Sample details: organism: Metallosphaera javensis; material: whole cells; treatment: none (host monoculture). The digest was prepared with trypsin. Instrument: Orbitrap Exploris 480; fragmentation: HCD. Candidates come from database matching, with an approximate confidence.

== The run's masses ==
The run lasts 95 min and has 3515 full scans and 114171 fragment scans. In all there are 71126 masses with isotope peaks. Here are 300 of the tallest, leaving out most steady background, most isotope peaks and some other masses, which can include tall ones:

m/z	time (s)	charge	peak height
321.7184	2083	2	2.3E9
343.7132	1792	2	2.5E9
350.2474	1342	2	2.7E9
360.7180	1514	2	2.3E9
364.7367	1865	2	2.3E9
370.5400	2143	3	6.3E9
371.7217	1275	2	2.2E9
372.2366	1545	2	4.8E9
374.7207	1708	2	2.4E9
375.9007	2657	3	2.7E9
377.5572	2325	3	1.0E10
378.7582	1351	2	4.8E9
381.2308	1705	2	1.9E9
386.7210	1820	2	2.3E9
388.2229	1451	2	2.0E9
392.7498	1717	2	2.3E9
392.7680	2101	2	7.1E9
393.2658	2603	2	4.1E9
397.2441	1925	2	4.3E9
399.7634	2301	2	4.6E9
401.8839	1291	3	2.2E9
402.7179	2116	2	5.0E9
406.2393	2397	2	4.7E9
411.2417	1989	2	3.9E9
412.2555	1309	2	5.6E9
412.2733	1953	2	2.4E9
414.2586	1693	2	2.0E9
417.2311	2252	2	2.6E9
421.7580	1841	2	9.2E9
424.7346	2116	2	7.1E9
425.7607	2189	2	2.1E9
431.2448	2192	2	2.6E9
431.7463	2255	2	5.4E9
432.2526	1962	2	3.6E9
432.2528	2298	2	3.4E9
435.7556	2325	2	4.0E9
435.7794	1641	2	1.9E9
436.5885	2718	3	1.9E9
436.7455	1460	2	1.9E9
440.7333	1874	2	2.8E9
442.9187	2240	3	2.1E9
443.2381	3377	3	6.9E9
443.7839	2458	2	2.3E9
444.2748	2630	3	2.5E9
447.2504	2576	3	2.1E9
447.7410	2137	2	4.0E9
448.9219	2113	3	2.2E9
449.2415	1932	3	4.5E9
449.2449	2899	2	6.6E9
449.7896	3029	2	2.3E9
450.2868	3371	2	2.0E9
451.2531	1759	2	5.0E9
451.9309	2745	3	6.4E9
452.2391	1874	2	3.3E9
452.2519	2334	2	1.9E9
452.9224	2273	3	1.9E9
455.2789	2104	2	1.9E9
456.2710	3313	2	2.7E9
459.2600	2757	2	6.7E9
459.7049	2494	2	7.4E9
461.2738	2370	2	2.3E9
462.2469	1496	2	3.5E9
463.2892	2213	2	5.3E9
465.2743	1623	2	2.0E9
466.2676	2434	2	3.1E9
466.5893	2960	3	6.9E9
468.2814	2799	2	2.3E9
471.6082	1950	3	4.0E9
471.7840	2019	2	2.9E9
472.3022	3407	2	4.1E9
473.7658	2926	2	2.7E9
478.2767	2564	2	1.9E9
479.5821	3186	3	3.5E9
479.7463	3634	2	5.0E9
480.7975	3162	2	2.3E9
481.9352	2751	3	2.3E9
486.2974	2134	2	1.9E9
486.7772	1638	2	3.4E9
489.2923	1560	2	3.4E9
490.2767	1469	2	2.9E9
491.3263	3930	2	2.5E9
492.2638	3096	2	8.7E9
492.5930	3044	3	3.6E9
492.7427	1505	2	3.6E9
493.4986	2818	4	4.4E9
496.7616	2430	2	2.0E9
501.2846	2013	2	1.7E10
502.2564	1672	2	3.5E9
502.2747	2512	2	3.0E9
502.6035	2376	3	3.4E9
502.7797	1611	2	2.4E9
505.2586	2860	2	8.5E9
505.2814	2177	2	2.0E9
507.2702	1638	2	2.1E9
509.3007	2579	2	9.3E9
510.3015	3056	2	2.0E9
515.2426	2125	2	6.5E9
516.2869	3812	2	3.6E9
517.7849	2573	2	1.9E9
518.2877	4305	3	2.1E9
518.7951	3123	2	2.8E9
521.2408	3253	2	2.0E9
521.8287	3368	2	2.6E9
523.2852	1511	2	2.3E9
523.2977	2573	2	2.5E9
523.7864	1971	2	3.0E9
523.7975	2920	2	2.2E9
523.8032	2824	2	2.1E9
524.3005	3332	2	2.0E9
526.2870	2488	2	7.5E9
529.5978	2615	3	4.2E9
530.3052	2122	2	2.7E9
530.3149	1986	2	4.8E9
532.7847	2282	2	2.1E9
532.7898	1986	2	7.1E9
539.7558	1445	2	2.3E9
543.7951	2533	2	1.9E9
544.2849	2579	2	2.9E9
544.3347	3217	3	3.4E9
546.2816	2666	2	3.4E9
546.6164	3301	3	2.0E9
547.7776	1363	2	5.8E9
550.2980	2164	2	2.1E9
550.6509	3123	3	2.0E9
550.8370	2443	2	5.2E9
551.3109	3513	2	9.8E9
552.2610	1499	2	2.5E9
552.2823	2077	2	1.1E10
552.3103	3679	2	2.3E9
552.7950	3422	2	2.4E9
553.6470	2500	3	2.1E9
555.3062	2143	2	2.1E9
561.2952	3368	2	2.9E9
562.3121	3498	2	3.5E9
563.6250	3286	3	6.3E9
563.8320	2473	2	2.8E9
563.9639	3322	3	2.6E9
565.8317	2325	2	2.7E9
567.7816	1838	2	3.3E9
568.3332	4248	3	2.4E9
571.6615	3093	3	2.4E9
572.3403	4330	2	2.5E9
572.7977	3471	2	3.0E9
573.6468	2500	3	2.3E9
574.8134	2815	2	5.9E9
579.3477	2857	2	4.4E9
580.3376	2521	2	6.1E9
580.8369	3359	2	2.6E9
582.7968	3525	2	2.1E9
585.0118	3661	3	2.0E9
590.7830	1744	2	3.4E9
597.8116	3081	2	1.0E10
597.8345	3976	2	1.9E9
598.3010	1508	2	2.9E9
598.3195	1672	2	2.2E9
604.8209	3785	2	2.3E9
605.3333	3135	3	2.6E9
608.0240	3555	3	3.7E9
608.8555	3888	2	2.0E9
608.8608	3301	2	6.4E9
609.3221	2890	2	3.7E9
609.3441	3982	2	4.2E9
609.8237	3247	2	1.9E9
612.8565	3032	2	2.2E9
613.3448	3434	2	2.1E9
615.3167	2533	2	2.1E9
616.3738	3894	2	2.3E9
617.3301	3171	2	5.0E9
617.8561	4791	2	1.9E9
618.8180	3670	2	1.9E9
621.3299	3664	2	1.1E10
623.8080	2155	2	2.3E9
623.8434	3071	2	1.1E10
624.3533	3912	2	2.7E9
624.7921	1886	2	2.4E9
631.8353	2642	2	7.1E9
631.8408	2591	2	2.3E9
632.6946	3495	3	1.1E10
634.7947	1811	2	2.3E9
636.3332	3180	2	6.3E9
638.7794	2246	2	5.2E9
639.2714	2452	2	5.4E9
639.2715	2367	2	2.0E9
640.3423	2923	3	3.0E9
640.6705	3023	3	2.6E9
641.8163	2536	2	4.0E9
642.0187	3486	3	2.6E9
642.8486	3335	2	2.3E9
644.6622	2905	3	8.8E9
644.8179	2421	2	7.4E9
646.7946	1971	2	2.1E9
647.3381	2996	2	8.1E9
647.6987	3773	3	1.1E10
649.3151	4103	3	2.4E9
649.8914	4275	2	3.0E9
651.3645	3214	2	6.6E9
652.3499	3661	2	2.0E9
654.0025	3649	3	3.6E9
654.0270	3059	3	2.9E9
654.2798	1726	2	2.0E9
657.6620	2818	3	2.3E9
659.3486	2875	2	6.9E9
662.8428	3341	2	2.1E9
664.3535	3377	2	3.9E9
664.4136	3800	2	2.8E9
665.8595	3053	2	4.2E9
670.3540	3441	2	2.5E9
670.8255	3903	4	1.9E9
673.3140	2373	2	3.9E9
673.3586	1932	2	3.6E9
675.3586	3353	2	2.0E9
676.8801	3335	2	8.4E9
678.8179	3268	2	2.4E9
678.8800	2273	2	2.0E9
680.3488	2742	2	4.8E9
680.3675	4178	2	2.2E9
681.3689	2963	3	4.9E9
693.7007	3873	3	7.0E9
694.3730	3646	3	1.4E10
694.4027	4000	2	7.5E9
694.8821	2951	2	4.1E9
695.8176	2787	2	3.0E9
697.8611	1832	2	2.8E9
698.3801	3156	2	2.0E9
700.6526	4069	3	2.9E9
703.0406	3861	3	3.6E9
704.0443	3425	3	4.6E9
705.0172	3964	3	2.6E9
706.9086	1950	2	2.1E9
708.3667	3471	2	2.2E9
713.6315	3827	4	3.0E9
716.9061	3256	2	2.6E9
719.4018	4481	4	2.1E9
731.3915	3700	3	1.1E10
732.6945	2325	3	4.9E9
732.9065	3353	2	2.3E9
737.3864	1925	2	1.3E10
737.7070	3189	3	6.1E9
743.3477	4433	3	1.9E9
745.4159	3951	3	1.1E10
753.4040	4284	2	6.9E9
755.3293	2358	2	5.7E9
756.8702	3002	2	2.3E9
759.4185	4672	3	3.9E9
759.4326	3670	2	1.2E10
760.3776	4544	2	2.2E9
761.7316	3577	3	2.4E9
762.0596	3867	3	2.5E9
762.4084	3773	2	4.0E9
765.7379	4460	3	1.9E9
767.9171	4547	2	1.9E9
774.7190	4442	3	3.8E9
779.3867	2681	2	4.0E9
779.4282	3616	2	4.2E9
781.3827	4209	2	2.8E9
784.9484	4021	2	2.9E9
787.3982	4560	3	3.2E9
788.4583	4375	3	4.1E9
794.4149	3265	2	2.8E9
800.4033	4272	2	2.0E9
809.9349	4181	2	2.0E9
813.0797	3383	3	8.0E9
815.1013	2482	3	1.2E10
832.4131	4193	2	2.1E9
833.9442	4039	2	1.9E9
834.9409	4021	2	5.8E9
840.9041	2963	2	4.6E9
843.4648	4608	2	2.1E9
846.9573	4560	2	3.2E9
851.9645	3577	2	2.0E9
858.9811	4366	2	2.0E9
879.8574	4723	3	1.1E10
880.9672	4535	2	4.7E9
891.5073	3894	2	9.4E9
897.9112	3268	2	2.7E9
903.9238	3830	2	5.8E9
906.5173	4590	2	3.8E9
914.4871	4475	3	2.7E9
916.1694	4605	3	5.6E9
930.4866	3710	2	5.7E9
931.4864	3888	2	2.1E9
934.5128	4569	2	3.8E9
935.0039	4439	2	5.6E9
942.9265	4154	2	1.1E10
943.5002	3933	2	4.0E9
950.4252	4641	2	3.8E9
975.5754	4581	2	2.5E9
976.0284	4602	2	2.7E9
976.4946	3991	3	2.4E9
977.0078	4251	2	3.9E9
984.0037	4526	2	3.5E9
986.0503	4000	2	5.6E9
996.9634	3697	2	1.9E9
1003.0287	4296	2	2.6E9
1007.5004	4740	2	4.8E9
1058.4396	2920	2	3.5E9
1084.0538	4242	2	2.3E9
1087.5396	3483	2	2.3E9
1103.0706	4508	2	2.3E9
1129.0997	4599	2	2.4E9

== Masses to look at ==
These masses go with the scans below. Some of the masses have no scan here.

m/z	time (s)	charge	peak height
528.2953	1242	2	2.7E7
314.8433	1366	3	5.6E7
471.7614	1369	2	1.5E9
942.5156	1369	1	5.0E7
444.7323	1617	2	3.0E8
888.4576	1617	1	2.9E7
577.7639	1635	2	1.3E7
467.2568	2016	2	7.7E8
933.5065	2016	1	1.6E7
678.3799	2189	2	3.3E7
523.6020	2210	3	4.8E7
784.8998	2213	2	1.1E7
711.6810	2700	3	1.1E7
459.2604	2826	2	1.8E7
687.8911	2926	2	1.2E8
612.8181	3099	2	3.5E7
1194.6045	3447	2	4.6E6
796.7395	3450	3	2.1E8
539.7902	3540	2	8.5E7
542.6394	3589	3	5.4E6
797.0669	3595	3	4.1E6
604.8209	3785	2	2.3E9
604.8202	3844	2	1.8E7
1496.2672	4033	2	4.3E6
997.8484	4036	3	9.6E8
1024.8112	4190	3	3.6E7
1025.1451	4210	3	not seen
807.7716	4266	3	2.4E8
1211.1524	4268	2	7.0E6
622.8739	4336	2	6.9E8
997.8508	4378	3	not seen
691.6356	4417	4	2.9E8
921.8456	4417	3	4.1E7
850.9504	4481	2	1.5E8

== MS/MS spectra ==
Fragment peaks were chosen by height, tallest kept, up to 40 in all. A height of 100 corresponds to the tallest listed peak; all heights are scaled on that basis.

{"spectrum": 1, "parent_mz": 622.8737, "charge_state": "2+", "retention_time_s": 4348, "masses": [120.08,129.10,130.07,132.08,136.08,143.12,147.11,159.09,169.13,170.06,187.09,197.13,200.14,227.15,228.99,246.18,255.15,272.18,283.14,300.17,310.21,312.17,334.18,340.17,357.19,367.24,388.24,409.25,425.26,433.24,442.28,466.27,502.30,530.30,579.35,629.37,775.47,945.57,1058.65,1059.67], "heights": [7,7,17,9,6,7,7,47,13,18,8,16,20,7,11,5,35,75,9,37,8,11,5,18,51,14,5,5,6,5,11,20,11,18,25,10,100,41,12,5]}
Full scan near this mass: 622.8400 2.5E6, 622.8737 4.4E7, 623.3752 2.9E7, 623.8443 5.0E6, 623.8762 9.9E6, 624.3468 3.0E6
Identified fragments:
y7+ 775.47
a2+ 272.18
b3+ 357.19
immonium W 159.09
y9+ 945.57
b2+ 300.17
y5+ 579.35
y4+ 466.27
int. PVLGY 530.30
int. PV 197.13
int. GIPV 367.24
int. PV-CO 169.13
y10+ 1058.65
int. PVLGYV 629.37
int. IPV 310.21
y1-H2O+ 129.10
y1+ 147.11
immonium Y 136.08
y2+ 246.18
int. LGY 334.18
int. VLGY 433.24
y3+ 409.25
y7++ 388.24
Best match: WLGIPVLGYVK
Probability: 0.99
Competing matches: n/a

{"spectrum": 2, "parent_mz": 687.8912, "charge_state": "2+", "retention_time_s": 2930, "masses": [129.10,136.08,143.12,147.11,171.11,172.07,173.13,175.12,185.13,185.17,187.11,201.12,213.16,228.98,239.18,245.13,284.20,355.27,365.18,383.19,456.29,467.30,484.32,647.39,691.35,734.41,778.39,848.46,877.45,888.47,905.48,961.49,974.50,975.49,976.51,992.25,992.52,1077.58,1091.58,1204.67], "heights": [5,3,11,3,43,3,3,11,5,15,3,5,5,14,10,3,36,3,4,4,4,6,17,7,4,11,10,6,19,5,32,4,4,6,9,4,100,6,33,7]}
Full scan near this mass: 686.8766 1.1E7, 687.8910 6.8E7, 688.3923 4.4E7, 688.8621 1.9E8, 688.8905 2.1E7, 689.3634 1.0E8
Identified fragments:
y9+ 992.52
b2+ 171.11
b3+ 284.20
y10+ 1091.58
y8+ 905.48
y4+ 484.32
int. LV-CO 185.17
y1+ 175.12
y6+ 734.41
a2+ 143.12
y5+ 647.39
y11+ 1204.67
y7+ 848.46
y4-NH3+ 467.30
y9-NH3+ 975.49
int. LV 213.16
int. AL 185.13
y9-H2O+ 974.50
int. VS 187.11
immonium Y 136.08
int. GN 172.07
Best match: VALVSGNSYPVLR
Probability: 0.99
Competing matches: n/a
Likely interfering peptide: EGITVVSNASPFR (2+, m/z 688.86): y6+ 691.35, y7+ 778.39, y8+ 877.45, y10+ 1077.58

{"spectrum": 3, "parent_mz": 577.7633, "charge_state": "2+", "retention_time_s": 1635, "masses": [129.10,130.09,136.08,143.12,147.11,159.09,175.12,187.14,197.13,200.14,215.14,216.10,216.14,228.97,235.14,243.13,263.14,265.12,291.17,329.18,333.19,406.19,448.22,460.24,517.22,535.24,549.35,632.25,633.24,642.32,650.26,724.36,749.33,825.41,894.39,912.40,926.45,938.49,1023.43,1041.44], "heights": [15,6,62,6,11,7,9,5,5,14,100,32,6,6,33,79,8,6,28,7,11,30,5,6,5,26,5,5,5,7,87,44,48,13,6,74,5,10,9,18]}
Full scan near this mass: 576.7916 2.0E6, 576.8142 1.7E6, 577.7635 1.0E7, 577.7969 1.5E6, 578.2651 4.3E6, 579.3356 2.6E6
Identified fragments:
a2+ 215.14
y6+ 650.26
b2+ 243.13
y8+ 912.40
immonium Y 136.08
b6+ 749.33
int. YV-CO 235.14
b3+ 406.19
y3+ 291.17
y5+ 535.24
y9+ 1041.44
y1-H2O+ 129.10
y1+ 147.11
y9-H2O+ 1023.43
int. YV 263.14
y8-H2O+ 894.39
y1-NH3+ 130.09
y6-NH3+ 633.24
y6-H2O+ 632.25
y5-H2O+ 517.22
Best match: LEYVDEDGSK
Probability: 0.99
Competing matches: n/a

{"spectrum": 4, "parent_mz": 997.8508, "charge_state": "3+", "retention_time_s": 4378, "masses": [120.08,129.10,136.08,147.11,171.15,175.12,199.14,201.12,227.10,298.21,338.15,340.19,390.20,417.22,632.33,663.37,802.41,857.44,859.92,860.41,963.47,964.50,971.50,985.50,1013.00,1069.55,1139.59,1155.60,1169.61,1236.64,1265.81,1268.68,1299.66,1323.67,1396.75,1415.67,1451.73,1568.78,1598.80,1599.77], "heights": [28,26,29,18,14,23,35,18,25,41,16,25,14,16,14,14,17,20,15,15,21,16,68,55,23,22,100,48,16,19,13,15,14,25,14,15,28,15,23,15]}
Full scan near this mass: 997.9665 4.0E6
Identified fragments: no ion series assigned
Best match: no peptide assigned

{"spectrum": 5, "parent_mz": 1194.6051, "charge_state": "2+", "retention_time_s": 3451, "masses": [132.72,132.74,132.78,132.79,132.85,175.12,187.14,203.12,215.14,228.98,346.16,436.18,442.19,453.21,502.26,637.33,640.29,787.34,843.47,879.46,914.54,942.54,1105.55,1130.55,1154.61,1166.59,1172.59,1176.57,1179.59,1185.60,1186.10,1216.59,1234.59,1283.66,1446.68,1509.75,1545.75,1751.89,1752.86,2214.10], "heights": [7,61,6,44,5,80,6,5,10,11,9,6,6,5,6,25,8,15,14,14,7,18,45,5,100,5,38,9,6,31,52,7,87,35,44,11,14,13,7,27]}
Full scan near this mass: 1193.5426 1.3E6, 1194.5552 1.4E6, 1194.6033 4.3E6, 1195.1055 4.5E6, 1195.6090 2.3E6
Identified fragments:
b11+ 1154.61
y10+ 1234.59
y1+ 175.12
parent-NH3++ 1186.10
y9+ 1105.55
y12+ 1446.68
b12+ 1283.66
parent-H2O++ 1185.60
b20+ 2214.10
y5+ 637.33
b9+ 942.54
y13+ 1545.75
y7+ 879.46
b8+ 843.47
b16+ 1751.89
b14+ 1509.75
b2+ 215.14
a9+ 914.54
y10-H2O+ 1216.59
y3-NH3+ 436.18
a2+ 187.14
y3+ 453.21
Best match: TLISASNRVPDEPELEALYDR
Probability: 0.90
Competing matches: n/a

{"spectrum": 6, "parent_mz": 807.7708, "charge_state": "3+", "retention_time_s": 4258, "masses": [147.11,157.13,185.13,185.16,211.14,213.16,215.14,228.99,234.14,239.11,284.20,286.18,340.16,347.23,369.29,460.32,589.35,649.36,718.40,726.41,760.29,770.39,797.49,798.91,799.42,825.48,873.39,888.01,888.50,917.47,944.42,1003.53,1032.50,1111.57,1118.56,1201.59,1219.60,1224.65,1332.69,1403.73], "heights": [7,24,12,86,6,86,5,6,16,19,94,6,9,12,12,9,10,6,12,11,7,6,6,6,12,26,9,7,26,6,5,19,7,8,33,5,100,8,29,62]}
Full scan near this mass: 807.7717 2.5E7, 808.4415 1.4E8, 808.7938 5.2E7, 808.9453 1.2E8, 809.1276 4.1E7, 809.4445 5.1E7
Identified fragments:
b7+ 825.48
b6+ 726.41
y10+ 1032.50
a7+ 797.49
y9+ 917.47
y16++ 798.91
Best match: RLDEVIVPPLTGVDTGAIDLGDR
Probability: 0.60
Competing matches: anything else - 0.40
Likely interfering peptide: THTLPVPLLNILNGGLHAGNMLK (3+, m/z 808.46): y1+ 147.11, b2+ 239.11, b3+ 340.16, b6+ 649.36, y11+ 1111.57, y12+ 1224.65

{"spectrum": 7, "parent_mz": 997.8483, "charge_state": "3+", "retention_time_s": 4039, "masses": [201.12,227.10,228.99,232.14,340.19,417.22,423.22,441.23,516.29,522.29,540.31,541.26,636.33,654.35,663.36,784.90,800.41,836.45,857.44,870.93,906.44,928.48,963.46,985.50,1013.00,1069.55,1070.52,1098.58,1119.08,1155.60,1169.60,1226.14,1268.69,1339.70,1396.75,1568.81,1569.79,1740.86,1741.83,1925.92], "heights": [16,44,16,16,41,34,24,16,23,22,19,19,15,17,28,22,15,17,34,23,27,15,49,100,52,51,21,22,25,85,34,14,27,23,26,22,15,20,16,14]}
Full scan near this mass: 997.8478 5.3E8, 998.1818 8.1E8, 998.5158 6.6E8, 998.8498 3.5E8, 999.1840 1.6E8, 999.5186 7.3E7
Identified fragments: no ion series assigned
Best match: no reliable match

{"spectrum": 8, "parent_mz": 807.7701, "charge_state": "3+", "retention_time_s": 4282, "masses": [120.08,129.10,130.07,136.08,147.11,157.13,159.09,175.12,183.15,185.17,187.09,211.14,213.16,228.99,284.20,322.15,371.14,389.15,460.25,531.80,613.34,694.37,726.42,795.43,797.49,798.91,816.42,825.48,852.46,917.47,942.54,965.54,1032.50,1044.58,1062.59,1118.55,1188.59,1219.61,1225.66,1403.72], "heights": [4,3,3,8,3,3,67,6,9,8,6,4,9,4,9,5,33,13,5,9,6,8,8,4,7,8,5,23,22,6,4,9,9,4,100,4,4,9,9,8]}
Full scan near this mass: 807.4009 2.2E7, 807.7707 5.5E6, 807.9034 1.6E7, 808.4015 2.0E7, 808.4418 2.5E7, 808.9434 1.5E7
Identified fragments:
b7+ 825.48
y10+ 1032.50
y16++ 798.91
b6+ 726.42
a7+ 797.49
b5+ 613.34
y1+ 175.12
y9+ 917.47
y8+ 816.42
y4+ 460.25
y12+ 1188.59
Best match: RLDEVIVPPLTGVDTGAIDLGDR
Probability: 0.90
Competing matches: n/a

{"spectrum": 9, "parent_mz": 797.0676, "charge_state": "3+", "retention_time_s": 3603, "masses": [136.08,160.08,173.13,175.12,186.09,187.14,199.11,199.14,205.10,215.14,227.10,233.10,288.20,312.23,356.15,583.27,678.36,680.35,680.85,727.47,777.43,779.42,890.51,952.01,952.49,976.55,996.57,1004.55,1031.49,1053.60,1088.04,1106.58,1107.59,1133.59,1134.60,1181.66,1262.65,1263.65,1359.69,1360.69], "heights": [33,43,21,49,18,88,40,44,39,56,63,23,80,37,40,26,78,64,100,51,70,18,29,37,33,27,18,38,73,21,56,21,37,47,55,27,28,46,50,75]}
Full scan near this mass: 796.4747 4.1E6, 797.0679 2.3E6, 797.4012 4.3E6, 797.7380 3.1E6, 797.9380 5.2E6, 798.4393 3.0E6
Identified fragments:
a2+ 187.14
y18++ 1031.49
b2+ 215.14
y19++ 1088.04
y1+ 175.12
immonium Y 136.08
Best match: TLISASN(+0.98)RVPDEPELEALYDR
Probability: 0.35
Competing matches: anything else - 0.65

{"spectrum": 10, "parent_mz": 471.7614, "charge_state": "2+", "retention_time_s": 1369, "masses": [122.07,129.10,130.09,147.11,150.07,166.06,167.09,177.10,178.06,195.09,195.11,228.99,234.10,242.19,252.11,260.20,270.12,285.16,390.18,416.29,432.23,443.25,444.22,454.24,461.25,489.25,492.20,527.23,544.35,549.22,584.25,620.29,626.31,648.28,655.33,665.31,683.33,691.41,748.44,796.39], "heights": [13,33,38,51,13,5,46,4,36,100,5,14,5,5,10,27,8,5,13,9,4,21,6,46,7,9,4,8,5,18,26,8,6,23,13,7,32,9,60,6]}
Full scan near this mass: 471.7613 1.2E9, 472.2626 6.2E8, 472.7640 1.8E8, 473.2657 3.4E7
Identified fragments:
b2+ 195.09
y7+ 748.44
y1+ 147.11
a2+ 167.09
y1-NH3+ 130.09
y1-H2O+ 129.10
b7+ 683.33
y2+ 260.20
b6+ 584.25
y8++ 443.25
a7+ 655.33
int. GFQG 390.18
b3+ 252.11
y6+ 691.41
y4+ 416.29
b5+ 527.23
b7-H2O+ 665.31
y2-H2O+ 242.19
y5+ 544.35
b3-H2O+ 234.10
int. QGV 285.16
int. FQGV 432.23
Best match: GHGFQGVIK
Probability: 0.99
Competing matches: n/a

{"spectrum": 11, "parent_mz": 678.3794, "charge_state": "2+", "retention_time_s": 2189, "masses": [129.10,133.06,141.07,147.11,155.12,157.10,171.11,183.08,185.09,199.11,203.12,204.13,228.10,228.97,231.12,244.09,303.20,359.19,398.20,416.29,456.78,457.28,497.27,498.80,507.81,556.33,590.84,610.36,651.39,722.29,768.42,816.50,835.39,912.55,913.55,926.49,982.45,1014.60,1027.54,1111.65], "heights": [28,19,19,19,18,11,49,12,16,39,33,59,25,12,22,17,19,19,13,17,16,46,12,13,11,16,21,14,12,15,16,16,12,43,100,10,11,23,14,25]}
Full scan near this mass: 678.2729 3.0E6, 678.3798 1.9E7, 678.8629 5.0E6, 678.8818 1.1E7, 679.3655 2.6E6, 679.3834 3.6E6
Identified fragments:
y2+ 204.13
y9+ 912.55
y1-H2O+ 129.10
b3-H2O+ 228.10
y1+ 147.11
b2-H2O+ 141.07
y3+ 303.20
y4+ 416.29
y9++ 456.78
int. PSNVVL 610.36
int. PSNV 398.20
int. PSNVV 497.27
Best match: GTSPTPSNVVLVGK
Probability: 0.90
Competing matches: n/a

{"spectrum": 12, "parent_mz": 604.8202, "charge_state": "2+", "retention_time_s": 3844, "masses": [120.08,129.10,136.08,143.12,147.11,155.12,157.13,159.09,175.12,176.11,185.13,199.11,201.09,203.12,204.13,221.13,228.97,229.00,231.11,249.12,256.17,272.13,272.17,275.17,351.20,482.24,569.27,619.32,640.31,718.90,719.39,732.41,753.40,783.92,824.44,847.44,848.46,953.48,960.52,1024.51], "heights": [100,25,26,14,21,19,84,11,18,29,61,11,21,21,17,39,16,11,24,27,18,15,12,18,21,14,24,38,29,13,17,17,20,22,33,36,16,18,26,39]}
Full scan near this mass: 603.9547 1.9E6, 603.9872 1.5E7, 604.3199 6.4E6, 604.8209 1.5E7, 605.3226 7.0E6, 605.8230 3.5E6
Identified fragments:
immonium F 120.08
a2+ 221.13
y7+ 619.32
y9+ 847.44
b2+ 249.12
y10+ 960.52
y1-H2O+ 129.10
b2-H2O+ 231.11
y1+ 147.11
y3+ 275.17
y8+ 732.41
y2+ 204.13
Best match: FTLDIGGMVAGK
Probability: 0.99
Competing matches: n/a

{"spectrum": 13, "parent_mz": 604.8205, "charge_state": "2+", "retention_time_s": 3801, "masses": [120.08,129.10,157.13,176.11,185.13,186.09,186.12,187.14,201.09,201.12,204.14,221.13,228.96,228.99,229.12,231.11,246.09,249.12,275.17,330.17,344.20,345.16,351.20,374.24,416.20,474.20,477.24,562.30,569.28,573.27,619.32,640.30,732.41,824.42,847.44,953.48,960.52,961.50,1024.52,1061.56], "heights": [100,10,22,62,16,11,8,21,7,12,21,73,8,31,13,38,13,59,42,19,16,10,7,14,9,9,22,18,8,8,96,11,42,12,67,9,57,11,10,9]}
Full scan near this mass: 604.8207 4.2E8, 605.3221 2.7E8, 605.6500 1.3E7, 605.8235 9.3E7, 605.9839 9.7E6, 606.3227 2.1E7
The same precursor as scan 12. Shared peaks include scan 12's b2+, y2+, y3+, y7+, y8+, y9+ and y10+.
Identified fragments:
immonium F 120.08
y7+ 619.32
a2+ 221.13
y9+ 847.44
b2+ 249.12
y10+ 960.52
y3+ 275.17
y8+ 732.41
b2-H2O+ 231.11
b4+ 477.24
y2+ 204.14
int. TLD 330.17
y6+ 562.30
b3-H2O+ 344.20
y4+ 374.24
int. GGM 246.09
int. LD 229.12
int. LD-CO 201.12
int. GGMV 345.16
y1-H2O+ 129.10
y11+ 1061.56
y2-H2O+ 186.12
Best match: FTLDIGGMVAGK
Probability: 0.99
Competing matches: n/a

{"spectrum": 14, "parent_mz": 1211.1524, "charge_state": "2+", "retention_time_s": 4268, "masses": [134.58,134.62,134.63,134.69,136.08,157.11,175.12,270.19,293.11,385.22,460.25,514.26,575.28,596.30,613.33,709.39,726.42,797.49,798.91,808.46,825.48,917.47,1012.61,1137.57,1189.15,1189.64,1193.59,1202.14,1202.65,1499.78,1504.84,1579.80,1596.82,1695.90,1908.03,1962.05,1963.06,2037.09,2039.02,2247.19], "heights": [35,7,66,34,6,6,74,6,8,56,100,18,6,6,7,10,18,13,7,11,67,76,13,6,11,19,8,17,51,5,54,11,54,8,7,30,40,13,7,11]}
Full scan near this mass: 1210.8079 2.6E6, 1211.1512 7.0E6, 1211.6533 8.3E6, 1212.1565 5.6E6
The same neutral mass as scan 8, in a different charge state and at about the same time. Shared peaks include scan 8's b5+, b6+, b7+, y1+, y4+, y9+ and y16++.
Identified fragments:
y4+ 460.25
y9+ 917.47
y1+ 175.12
b7+ 825.48
b3+ 385.22
b14+ 1504.84
y16+ 1596.82
parent-NH3++ 1202.65
b19+ M+1 1963.06
b19+ 1962.05
b6+ 726.42
b4+ 514.26
parent-H2O++ 1202.14
a7+ 797.49
y20+ 2037.09
b7-NH3+ 808.46
y16-NH3+ 1579.80
b22+ 2247.19
b6-NH3+ 709.39
y17+ 1695.90
y16++ 798.91
y19+ 1908.03
b5+ 613.33
y1-H2O+ 157.11
y5+ 575.28
b2+ 270.19
b5-NH3+ 596.30
y15+ 1499.78
Best match: RLDEVIVPPLTGVDTGAIDLGDR
Probability: 0.99
Competing matches: n/a

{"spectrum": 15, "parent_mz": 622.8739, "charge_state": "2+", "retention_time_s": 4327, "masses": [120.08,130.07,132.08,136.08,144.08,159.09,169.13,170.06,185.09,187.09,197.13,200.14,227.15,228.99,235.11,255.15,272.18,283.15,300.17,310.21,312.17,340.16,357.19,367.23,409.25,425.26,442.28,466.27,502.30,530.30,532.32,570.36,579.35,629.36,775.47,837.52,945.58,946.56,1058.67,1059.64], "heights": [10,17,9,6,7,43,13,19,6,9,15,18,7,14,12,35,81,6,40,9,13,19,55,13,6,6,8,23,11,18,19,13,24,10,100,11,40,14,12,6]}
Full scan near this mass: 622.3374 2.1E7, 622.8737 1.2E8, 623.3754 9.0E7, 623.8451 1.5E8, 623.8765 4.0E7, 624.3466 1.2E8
Same precursor as scan 1 and at about the same time. Shared peaks include scan 1's b2+, b3+, y3+, y4+, y5+, y7+, y9+ and y10+.
Identified fragments:
y7+ 775.47
a2+ 272.18
b3+ 357.19
immonium W 159.09
b2+ 300.17
y9+ 945.58
y5+ 579.35
y4+ 466.27
int. PVLGY 530.30
int. PV 197.13
int. GIPV 367.23
int. PV-CO 169.13
y10+ 1058.67
int. PVLGYV 629.36
int. IPV 310.21
y3+ 409.25
immonium Y 136.08
Best match: WLGIPVLGYVK
Probability: 0.99
Competing matches: n/a

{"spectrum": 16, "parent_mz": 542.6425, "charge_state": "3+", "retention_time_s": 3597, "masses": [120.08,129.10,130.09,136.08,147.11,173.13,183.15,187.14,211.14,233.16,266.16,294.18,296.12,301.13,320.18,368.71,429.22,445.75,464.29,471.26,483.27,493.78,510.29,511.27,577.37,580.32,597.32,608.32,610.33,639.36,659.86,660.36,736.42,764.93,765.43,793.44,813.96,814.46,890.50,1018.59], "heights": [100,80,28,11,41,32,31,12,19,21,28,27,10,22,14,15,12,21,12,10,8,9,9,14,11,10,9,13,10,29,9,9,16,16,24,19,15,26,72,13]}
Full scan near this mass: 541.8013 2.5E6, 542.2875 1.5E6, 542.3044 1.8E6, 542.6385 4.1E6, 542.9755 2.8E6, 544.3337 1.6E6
Identified fragments:
immonium F 120.08
y1-H2O+ 129.10
y8+ 890.50
y1+ 147.11
int. PI-CO 183.15
int. PIYHK 639.36
y1-NH3+ 130.09
int. HK 266.16
y2+ 294.18
y13++ M+1 765.43
int. YH 301.13
y8++ 445.75
y7+ 793.44
int. PI 211.14
y13++ 764.93
b6+ 736.42
b6++ 368.71
int. PIYH 511.27
b5+ 608.32
y9+ 1018.59
y4+ 464.29
int. YHK 429.22
immonium Y 136.08
y5+ 577.37
b4+ 471.26
a5+ 580.32
b11++ 610.33
int. PSELGL 597.32
y13+++ 510.29
y11++ M+1 660.36
y11++ 659.86
Best match: PPIYHKPSELGLFK
Probability: 0.99
Competing matches: n/a

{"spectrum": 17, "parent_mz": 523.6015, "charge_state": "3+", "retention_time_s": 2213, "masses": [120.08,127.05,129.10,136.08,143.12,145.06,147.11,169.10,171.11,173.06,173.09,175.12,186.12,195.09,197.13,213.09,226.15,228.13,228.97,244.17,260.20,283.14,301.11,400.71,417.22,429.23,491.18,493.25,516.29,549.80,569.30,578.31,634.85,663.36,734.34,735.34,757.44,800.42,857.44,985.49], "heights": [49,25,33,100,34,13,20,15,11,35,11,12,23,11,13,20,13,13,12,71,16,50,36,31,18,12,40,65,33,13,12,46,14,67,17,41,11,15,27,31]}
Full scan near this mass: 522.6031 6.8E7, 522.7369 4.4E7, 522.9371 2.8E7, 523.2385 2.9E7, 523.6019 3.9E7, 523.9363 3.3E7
Identified fragments:
y6+ 663.36
y10++ 493.25
immonium F 120.08
y12++ 578.31
b3+ 301.11
b2+ 173.06
int. LG-CO 143.12
y5+ 516.29
y7++ 400.71
y10+ 985.49
y8+ 857.44
y4+ 417.22
y7+ 800.42
y13++ 634.85
a2+ 145.06
y11++ 549.80
int. GIG 228.13
y8++ 429.23
y1+ 175.12
int. LG 171.11
int. GH 195.09
Best match: GDQLGIGAGHFVNAGR
Probability: 0.99
Competing matches: n/a

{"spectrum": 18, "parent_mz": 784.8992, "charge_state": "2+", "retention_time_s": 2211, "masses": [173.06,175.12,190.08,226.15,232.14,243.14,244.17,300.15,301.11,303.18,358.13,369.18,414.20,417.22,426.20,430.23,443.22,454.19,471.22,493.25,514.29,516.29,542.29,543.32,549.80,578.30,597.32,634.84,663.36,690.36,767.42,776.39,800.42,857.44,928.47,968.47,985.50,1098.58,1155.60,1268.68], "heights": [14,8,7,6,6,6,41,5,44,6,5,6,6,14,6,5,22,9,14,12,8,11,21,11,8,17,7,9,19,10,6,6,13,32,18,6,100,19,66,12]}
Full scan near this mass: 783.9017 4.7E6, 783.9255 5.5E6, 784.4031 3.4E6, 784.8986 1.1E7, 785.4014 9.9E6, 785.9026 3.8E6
The same neutral mass as scan 17, in a different charge state and at about the same time. Shared peaks include scan 17's y6+, y7+, y8+, y10+, y10++, y11++, y12++ and y13++.
Identified fragments:
y10+ 985.50
y12+ 1155.60
b3+ 301.11
y8+ 857.44
a5+ 443.22
y6+ 663.36
y11+ 1098.58
y9+ 928.47
y12++ 578.30
b2+ 173.06
y4+ 417.22
b5+ 471.22
y7+ 800.42
y10++ 493.25
y13+ 1268.68
y5+ 516.29
y14-NH3++ 690.36
y13++ 634.84
b5-NH3+ 454.19
y1+ 175.12
y11++ 549.80
y3+ 303.18
y2+ 232.14
parent-NH3++ 776.39
b4+ 414.20
y10-NH3+ 968.47
Best match: GDQLGIGAGHFVNAGR
Probability: 0.99
Competing matches: n/a

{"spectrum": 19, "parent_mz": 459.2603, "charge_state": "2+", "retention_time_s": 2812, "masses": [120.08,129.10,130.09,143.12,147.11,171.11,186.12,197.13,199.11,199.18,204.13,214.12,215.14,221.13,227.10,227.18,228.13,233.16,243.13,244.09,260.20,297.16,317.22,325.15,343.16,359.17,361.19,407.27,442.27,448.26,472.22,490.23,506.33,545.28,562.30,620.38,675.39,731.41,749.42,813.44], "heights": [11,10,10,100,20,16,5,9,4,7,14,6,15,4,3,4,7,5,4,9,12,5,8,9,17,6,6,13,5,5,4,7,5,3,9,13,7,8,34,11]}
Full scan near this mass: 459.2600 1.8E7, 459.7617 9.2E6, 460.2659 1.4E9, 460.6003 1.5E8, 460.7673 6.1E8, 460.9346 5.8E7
Identified fragments:
y1+ 147.11
a2+ 215.14
y2+ 204.13
y1-H2O+ 129.10
y1-NH3+ 130.09
y5+ 562.30
y3+ 317.22
y6+ 675.39
int. LNM 359.17
y4+ 448.26
y2-H2O+ 186.12
b2+ 243.13
y5-NH3+ 545.28
Best match: ELLNMIGK
Probability: 0.99
Competing matches: n/a

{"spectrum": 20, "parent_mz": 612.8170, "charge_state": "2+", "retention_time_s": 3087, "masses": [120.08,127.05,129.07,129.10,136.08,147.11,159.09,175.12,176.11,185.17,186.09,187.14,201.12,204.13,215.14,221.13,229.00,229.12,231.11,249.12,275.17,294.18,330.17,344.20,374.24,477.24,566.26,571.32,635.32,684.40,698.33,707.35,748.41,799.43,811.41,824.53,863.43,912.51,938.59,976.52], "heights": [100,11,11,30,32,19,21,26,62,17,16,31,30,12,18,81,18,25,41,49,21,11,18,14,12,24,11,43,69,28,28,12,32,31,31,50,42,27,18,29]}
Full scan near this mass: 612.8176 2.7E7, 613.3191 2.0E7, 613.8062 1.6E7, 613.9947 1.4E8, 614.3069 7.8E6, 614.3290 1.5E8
Compared with scan 13, the neutral mass is about 15.99 Da heavier. Shared peaks include scan 13's b2+, b4+, y2+, y3+ and y4+. Shifted by that mass: scan 13's y7+ to 635.32, y8+ to 748.41, y9+ to 863.43, y10+ to 976.52.
Identified fragments:
immonium F 120.08
a2+ 221.13
y7+ 635.32
b2+ 249.12
y7-CH4SO+ 571.32
y9+ 863.43
b2-H2O+ 231.11
y8+ 748.41
y9-CH4SO+ 799.43
int. TL-CO 187.14
y1-H2O+ 129.10
int. LD-CO 201.12
y10+ 976.52
int. LD 229.12
b4+ 477.24
y3+ 275.17
y1+ 147.11
int. TLD 330.17
int. TL 215.14
b3-H2O+ 344.20
y2+ 204.13
y4+ 374.24
int. AG 129.07
Best match: FTLDIGGM(+15.99)VAGK
Probability: 0.99
Competing matches: n/a

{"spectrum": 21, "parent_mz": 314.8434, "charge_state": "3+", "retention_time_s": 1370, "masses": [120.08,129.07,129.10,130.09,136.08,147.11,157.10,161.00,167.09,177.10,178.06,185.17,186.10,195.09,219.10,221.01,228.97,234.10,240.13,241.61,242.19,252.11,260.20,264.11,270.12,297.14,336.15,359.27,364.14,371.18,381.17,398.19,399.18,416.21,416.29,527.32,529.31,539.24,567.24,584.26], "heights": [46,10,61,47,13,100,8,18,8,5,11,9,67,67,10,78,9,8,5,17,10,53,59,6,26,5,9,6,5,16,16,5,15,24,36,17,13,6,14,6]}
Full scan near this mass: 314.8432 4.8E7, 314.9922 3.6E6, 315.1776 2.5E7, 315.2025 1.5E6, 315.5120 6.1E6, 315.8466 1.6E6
The same neutral mass as scan 10, at another charge and at about the same time. The peaks in common include that scan's b2+, b3+, b6+, y1+, y2+ and y4+.
Identified fragments:
y1+ 147.11
b2+ 195.09
y1-H2O+ 129.10
y2+ 260.20
b3+ 252.11
y1-NH3+ 130.09
immonium F 120.08
y4+ 416.29
y5-NH3+ 527.32
b4-H2O+ 381.17
a4+ 371.18
b4+ 399.18
b6-NH3+ 567.24
y2-H2O+ 242.19
a2+ 167.09
b3-H2O+ 234.10
int. GV 157.10
b6+ 584.26
y3+ 359.27
Best match: GHGFQGVIK
Probability: 0.99
Competing matches: n/a

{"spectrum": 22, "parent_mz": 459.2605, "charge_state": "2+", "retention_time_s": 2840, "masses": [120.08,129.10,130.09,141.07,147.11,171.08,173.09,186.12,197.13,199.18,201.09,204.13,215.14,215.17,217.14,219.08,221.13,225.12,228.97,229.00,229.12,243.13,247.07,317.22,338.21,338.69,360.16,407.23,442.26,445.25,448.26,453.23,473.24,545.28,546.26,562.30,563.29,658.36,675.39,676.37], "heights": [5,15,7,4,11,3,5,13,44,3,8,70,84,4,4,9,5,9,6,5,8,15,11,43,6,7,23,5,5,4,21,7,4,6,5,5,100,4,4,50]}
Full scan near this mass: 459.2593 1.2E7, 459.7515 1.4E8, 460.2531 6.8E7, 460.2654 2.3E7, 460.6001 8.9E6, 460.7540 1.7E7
Same precursor as scan 19 and at about the same time. The peaks in common include that scan's b2+, y1+, y2+, y3+, y4+ and y5+.
Identified fragments:
a2+ 215.14
y2+ 204.13
y3+ 317.22
y4+ 448.26
y1-H2O+ 129.10
b2+ 243.13
y2-H2O+ 186.12
y1+ 147.11
b2-H2O+ 225.12
y1-NH3+ 130.09
b4-NH3+ 453.23
y5-NH3+ 545.28
b3-H2O+ 338.21
y5+ 562.30
y6-NH3+ 658.36
Best match: ELLNMIGK
Probability: 0.99
Competing matches: n/a

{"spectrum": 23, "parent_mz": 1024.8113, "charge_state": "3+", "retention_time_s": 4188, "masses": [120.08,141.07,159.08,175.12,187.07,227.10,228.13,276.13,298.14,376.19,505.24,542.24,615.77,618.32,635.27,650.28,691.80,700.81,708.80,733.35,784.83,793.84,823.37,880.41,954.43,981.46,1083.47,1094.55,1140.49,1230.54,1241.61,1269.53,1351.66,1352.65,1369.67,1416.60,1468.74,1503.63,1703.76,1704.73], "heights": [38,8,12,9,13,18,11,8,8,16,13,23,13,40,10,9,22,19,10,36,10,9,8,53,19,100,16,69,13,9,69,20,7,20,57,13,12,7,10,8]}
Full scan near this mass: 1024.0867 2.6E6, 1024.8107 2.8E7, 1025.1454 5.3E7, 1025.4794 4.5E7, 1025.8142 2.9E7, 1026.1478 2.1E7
Identified fragments:
y8+ 981.46
y9+ 1094.55
y10+ 1241.61
y11+ 1369.67
y7+ 880.41
y5+ 618.32
immonium F 120.08
y6+ 733.35
y11-NH3+ 1352.65
b12+ 1269.53
b9+ 954.43
int. EP 227.10
y3+ 376.19
y4+ 505.24
b2+ 187.07
b13+ 1416.60
b11+ 1140.49
y12+ 1468.74
a2+ 159.08
int. VQ 228.13
b13++ 708.80
b16+ 1703.76
b12++ 635.27
b15-H2O++ 793.84
y1+ 175.12
int. PEA 298.14
int. QF 276.13
b14+ 1503.63
y11-H2O+ 1351.66
Best match: GEPEAGREQGEEFSTVQFLTFDLENSR
Probability: 0.95
Competing matches: n/a

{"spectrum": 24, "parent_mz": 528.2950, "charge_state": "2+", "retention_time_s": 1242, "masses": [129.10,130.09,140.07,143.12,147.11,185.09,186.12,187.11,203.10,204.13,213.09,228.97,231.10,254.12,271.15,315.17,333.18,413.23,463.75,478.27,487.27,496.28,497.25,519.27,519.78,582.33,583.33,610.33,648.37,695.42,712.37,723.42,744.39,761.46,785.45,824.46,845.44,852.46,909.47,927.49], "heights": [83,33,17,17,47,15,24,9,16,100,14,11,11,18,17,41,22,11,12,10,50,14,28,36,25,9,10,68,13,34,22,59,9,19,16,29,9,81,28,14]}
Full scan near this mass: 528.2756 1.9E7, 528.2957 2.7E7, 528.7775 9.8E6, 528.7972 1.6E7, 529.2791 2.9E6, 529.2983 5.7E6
Identified fragments:
y2+ 204.13
y1-H2O+ 129.10
b7+ 852.46
b5+ 610.33
b6+ 723.42
y1+ 147.11
y3-H2O+ 315.17
a6+ 695.42
y1-NH3+ 130.09
a7+ 824.46
b4+ 497.25
b8+ 909.47
parent-NH3++ 519.78
y2-H2O+ 186.12
y3+ 333.18
b2-NH3+ 254.12
b2+ 271.15
y7+ 785.45
y2-NH3+ 187.11
Best match: NRPELLEGK
Probability: 0.99
Competing matches: n/a

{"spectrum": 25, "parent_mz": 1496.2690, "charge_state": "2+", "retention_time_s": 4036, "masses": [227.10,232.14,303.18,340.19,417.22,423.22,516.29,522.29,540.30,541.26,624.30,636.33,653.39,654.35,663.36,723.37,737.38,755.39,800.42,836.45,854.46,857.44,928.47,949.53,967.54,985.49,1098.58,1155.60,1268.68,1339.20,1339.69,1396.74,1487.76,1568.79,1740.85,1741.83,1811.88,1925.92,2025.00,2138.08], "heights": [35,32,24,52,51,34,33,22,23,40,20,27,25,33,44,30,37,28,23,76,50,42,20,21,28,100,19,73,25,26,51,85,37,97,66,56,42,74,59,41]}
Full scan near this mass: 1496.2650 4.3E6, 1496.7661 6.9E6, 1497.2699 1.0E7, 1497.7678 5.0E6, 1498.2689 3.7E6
Identified fragments: no ion series assigned
Best match: unassigned

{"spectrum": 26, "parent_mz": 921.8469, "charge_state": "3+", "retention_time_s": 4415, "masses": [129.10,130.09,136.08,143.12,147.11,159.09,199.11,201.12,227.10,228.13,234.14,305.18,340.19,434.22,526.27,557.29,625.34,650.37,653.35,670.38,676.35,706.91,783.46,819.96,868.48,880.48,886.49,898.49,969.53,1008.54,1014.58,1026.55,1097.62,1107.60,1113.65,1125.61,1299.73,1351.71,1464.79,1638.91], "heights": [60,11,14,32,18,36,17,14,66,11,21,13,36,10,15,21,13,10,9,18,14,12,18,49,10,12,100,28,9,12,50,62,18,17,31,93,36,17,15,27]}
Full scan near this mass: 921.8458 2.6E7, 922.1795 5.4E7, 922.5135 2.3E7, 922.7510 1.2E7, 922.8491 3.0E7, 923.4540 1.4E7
Identified fragments:
y8+ 886.49
b11+ 1125.61
int. PE 227.10
b10+ 1026.55
y1-H2O+ 129.10
y9+ 1014.58
y14++ 819.96
int. PEI 340.19
y11+ 1299.73
immonium W 159.09
y10+ 1113.65
b8+ 898.49
y14+ 1638.91
b5+ 557.29
y2+ 234.14
b7+ 783.46
b6+ 670.38
a11+ 1097.62
y1+ 147.11
b13+ 1351.71
int. PE-CO 199.11
b11-H2O+ 1107.60
b14+ 1464.79
int. PEIW 526.27
y6+ 676.35
int. PEIWV 625.34
y3+ 305.18
b10-H2O+ 1008.54
b8-H2O+ 880.48
y12++ 706.91
y1-NH3+ 130.09
int. AGV 228.13
y8-H2O+ 868.48
y11++ 650.37
y4+ 434.22
b6-NH3+ 653.35
b9+ 969.53
Best match: EGEKILIDAGVPEIWVKPLLEEASK
Probability: 0.99
Competing matches: n/a

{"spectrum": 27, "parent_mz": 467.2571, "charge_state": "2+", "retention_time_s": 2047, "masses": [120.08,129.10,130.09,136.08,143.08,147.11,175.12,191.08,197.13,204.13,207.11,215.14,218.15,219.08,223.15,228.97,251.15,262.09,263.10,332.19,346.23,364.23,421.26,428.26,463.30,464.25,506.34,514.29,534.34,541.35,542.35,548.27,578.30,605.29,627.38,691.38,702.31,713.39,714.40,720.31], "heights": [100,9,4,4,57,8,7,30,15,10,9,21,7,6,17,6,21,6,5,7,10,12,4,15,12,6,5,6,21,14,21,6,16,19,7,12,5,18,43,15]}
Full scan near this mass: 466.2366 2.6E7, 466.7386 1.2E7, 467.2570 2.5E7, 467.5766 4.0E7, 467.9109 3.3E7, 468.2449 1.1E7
Against scan 22, the neutral mass is about 15.99 Da heavier. Shared peaks include that scan's y1+ and y2+. Shifted by that mass: that scan's y5+ to 578.30.
Identified fragments:
a2+ 215.14
y5+ 578.30
y6+ 691.38
y2+ 204.13
y1-H2O+ 129.10
y1+ 147.11
y6-CH4SO+ 627.38
y5-CH4SO+ 514.29
y1-NH3+ 130.09
Best match: ELLNM(+15.99)IGK
Probability: 0.90
Competing matches: n/a
Likely interfering peptide: HILVAFDGSENAK (3+, m/z 467.58): y2+ 218.15, b2+ 251.15, y3+ 332.19, b3+ 364.23, b4+ 463.30, b5+ 534.34, y5+ 548.27, y6+ 605.29, y7+ 720.31

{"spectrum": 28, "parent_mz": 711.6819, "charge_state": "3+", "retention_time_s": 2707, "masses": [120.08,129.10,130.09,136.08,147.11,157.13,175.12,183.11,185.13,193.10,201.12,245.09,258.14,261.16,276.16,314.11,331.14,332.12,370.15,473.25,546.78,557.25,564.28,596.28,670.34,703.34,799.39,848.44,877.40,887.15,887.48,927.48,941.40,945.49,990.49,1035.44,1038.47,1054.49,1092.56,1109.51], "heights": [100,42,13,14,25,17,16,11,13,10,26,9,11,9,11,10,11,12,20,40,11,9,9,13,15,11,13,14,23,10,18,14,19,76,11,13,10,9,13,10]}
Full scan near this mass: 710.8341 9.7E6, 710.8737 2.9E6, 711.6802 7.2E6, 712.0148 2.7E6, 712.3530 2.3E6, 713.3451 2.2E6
Identified fragments:
y1-H2O+ 129.10
a2+ 201.12
y1+ 147.11
immonium Y 136.08
y1-NH3+ 130.09
a3+ 258.14
b10-H2O+ 1109.51
y2+ 261.16
b10++ 564.28
Best match: EVGVEVYHDVTTC(+57.02)GAGVVNK
Probability: 0.60
Competing matches: anything else - 0.40

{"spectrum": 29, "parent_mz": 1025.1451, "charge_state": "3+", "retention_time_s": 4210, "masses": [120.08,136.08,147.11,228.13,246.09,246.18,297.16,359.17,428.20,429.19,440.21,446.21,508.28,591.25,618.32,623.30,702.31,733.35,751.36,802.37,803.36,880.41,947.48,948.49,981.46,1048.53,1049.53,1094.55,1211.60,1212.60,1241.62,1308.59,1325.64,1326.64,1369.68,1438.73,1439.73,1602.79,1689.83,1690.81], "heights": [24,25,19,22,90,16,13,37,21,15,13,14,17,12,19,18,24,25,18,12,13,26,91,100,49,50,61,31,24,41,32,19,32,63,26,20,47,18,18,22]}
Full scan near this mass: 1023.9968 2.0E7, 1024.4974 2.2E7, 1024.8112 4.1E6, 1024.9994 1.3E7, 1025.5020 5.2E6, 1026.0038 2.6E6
Identified fragments:
y8+ 981.46
y10+ 1241.62
y9+ 1094.55
y11+ 1369.68
y7+ 880.41
y6+ 733.35
immonium F 120.08
y5+ 618.32
Best match: GEPEAGREQGEEFSTVQFLTFDLENSR at M+1
Probability: 0.90
Competing matches: n/a

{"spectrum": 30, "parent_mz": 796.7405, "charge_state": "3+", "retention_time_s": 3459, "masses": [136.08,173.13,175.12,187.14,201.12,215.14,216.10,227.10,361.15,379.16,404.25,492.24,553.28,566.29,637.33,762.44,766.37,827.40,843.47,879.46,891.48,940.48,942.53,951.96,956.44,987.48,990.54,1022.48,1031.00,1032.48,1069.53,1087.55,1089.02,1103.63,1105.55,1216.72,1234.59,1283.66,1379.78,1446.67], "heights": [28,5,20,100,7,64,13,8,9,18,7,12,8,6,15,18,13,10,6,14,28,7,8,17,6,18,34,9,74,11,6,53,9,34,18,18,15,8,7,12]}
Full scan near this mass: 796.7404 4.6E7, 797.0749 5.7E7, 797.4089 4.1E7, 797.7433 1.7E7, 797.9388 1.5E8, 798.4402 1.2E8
Same neutral mass as scan 5, in a different charge state and at about the same time. Recurring here: scan 5's b9+, b12+, y1+, y5+, y7+, y9+, y10+ and y12+.
Identified fragments:
a2+ 187.14
y18++ 1031.00
b2+ 215.14
y19++ 1087.55
immonium Y 136.08
y1+ 175.12
y9+ 1105.55
y17++ 987.48
y16++ 951.96
y5+ 637.33
y10+ 1234.59
y7+ 879.46
y6+ 766.37
y12+ 1446.67
y18-NH3++ 1022.48
b9+ 942.53
b12+ 1283.66
y9++ 553.28
int. EP 227.10
int. IS 201.12
b8+ 843.47
y4+ 566.29
int. IS-CO 173.13
Best match: TLISASNRVPDEPELEALYDR
Probability: 0.99
Competing matches: n/a

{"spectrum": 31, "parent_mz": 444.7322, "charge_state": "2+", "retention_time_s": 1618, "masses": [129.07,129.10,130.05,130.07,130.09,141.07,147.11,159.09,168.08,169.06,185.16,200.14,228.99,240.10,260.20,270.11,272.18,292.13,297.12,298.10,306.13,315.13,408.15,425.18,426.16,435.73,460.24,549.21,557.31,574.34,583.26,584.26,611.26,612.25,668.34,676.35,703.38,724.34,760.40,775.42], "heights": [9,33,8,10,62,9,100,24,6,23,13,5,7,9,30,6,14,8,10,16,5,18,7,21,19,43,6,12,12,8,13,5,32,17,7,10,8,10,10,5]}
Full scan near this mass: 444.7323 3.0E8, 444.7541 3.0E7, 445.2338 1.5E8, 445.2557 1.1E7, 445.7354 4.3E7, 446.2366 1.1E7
Identified fragments:
y1+ 147.11
y1-NH3+ 130.09
parent-H2O++ 435.73
y1-H2O+ 129.10
b5-H2O+ 611.26
y2+ 260.20
immonium W 159.09
b2-NH3+ 169.06
b4-H2O+ 425.18
b4-NH3+ 426.16
b3+ 315.13
b5-NH3+ 612.25
b3-NH3+ 298.10
y4-NH3+ 557.31
b3-H2O+ 297.12
b6-H2O+ 724.34
y6+ 760.40
y4+ 574.34
y5+ 703.38
b2-H2O+ 168.08
Best match: QGEQWIK
Probability: 0.99
Competing matches: n/a

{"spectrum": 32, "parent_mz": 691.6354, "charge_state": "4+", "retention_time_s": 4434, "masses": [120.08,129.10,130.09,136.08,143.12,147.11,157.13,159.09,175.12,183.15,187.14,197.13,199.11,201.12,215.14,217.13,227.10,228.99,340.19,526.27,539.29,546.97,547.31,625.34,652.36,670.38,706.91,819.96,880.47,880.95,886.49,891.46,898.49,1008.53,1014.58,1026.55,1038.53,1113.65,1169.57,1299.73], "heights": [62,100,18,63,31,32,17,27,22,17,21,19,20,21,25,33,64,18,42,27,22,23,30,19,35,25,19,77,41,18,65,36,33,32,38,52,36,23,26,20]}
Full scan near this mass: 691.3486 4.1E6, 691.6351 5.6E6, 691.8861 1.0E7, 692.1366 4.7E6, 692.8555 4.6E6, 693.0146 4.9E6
Same neutral mass as scan 26, in a different charge state and at about the same time. Shared peaks include that scan's b10+, y1+, y8+, y9+, y10+, y11+, y12++ and y14++.
Identified fragments:
y1-H2O+ 129.10
y14++ 819.96
y8+ 886.49
int. PE 227.10
b10+ 1026.55
int. PEI 340.19
y9+ 1014.58
b6-H2O+ 652.36
b8+ 898.49
y1+ 147.11
b10-H2O+ 1008.53
y14+++ M+1 547.31
int. PEIW 526.27
immonium W 159.09
b6+ 670.38
y10+ 1113.65
y14+++ 546.97
b5-H2O+ 539.29
int. PE-CO 199.11
y11+ 1299.73
y12++ 706.91
int. VP 197.13
int. PEIWV 625.34
y1-NH3+ 130.09
Best match: EGEKILIDAGVPEIWVKPLLEEASK
Probability: 0.90
Competing matches: n/a

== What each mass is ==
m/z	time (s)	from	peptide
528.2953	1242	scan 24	NRPELLEGK
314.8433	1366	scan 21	GHGFQGVIK
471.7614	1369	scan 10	GHGFQGVIK
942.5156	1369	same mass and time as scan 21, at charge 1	GHGFQGVIK
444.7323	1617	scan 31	QGEQWIK
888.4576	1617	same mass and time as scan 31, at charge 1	QGEQWIK
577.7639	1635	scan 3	LEYVDEDGSK
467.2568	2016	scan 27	ELLNM(+15.99)IGK
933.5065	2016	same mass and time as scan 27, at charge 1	ELLNM(+15.99)IGK
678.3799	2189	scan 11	GTSPTPSNVVLVGK
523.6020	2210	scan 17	GDQLGIGAGHFVNAGR
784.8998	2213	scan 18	GDQLGIGAGHFVNAGR
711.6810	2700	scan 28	EVGVEVYHDVTTC(+57.02)GAGVVNK (uncertain)
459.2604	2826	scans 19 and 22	ELLNMIGK
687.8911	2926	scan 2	VALVSGNSYPVLR
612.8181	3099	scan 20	FTLDIGGM(+15.99)VAGK
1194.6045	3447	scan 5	TLISASNRVPDEPELEALYDR
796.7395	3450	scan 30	TLISASNRVPDEPELEALYDR
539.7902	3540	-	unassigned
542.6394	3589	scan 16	PPIYHKPSELGLFK
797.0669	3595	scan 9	TLISASN(+0.98)RVPDEPELEALYDR (only a guess)
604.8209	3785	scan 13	FTLDIGGMVAGK
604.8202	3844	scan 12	FTLDIGGMVAGK
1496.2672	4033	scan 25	unassigned
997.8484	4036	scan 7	unassigned
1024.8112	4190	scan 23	GEPEAGREQGEEFSTVQFLTFDLENSR
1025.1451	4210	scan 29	GEPEAGREQGEEFSTVQFLTFDLENSR at M+1
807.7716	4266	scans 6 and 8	RLDEVIVPPLTGVDTGAIDLGDR
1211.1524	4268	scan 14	RLDEVIVPPLTGVDTGAIDLGDR
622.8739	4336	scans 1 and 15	WLGIPVLGYVK
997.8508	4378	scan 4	unassigned
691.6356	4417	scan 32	EGEKILIDAGVPEIWVKPLLEEASK
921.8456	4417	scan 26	EGEKILIDAGVPEIWVKPLLEEASK
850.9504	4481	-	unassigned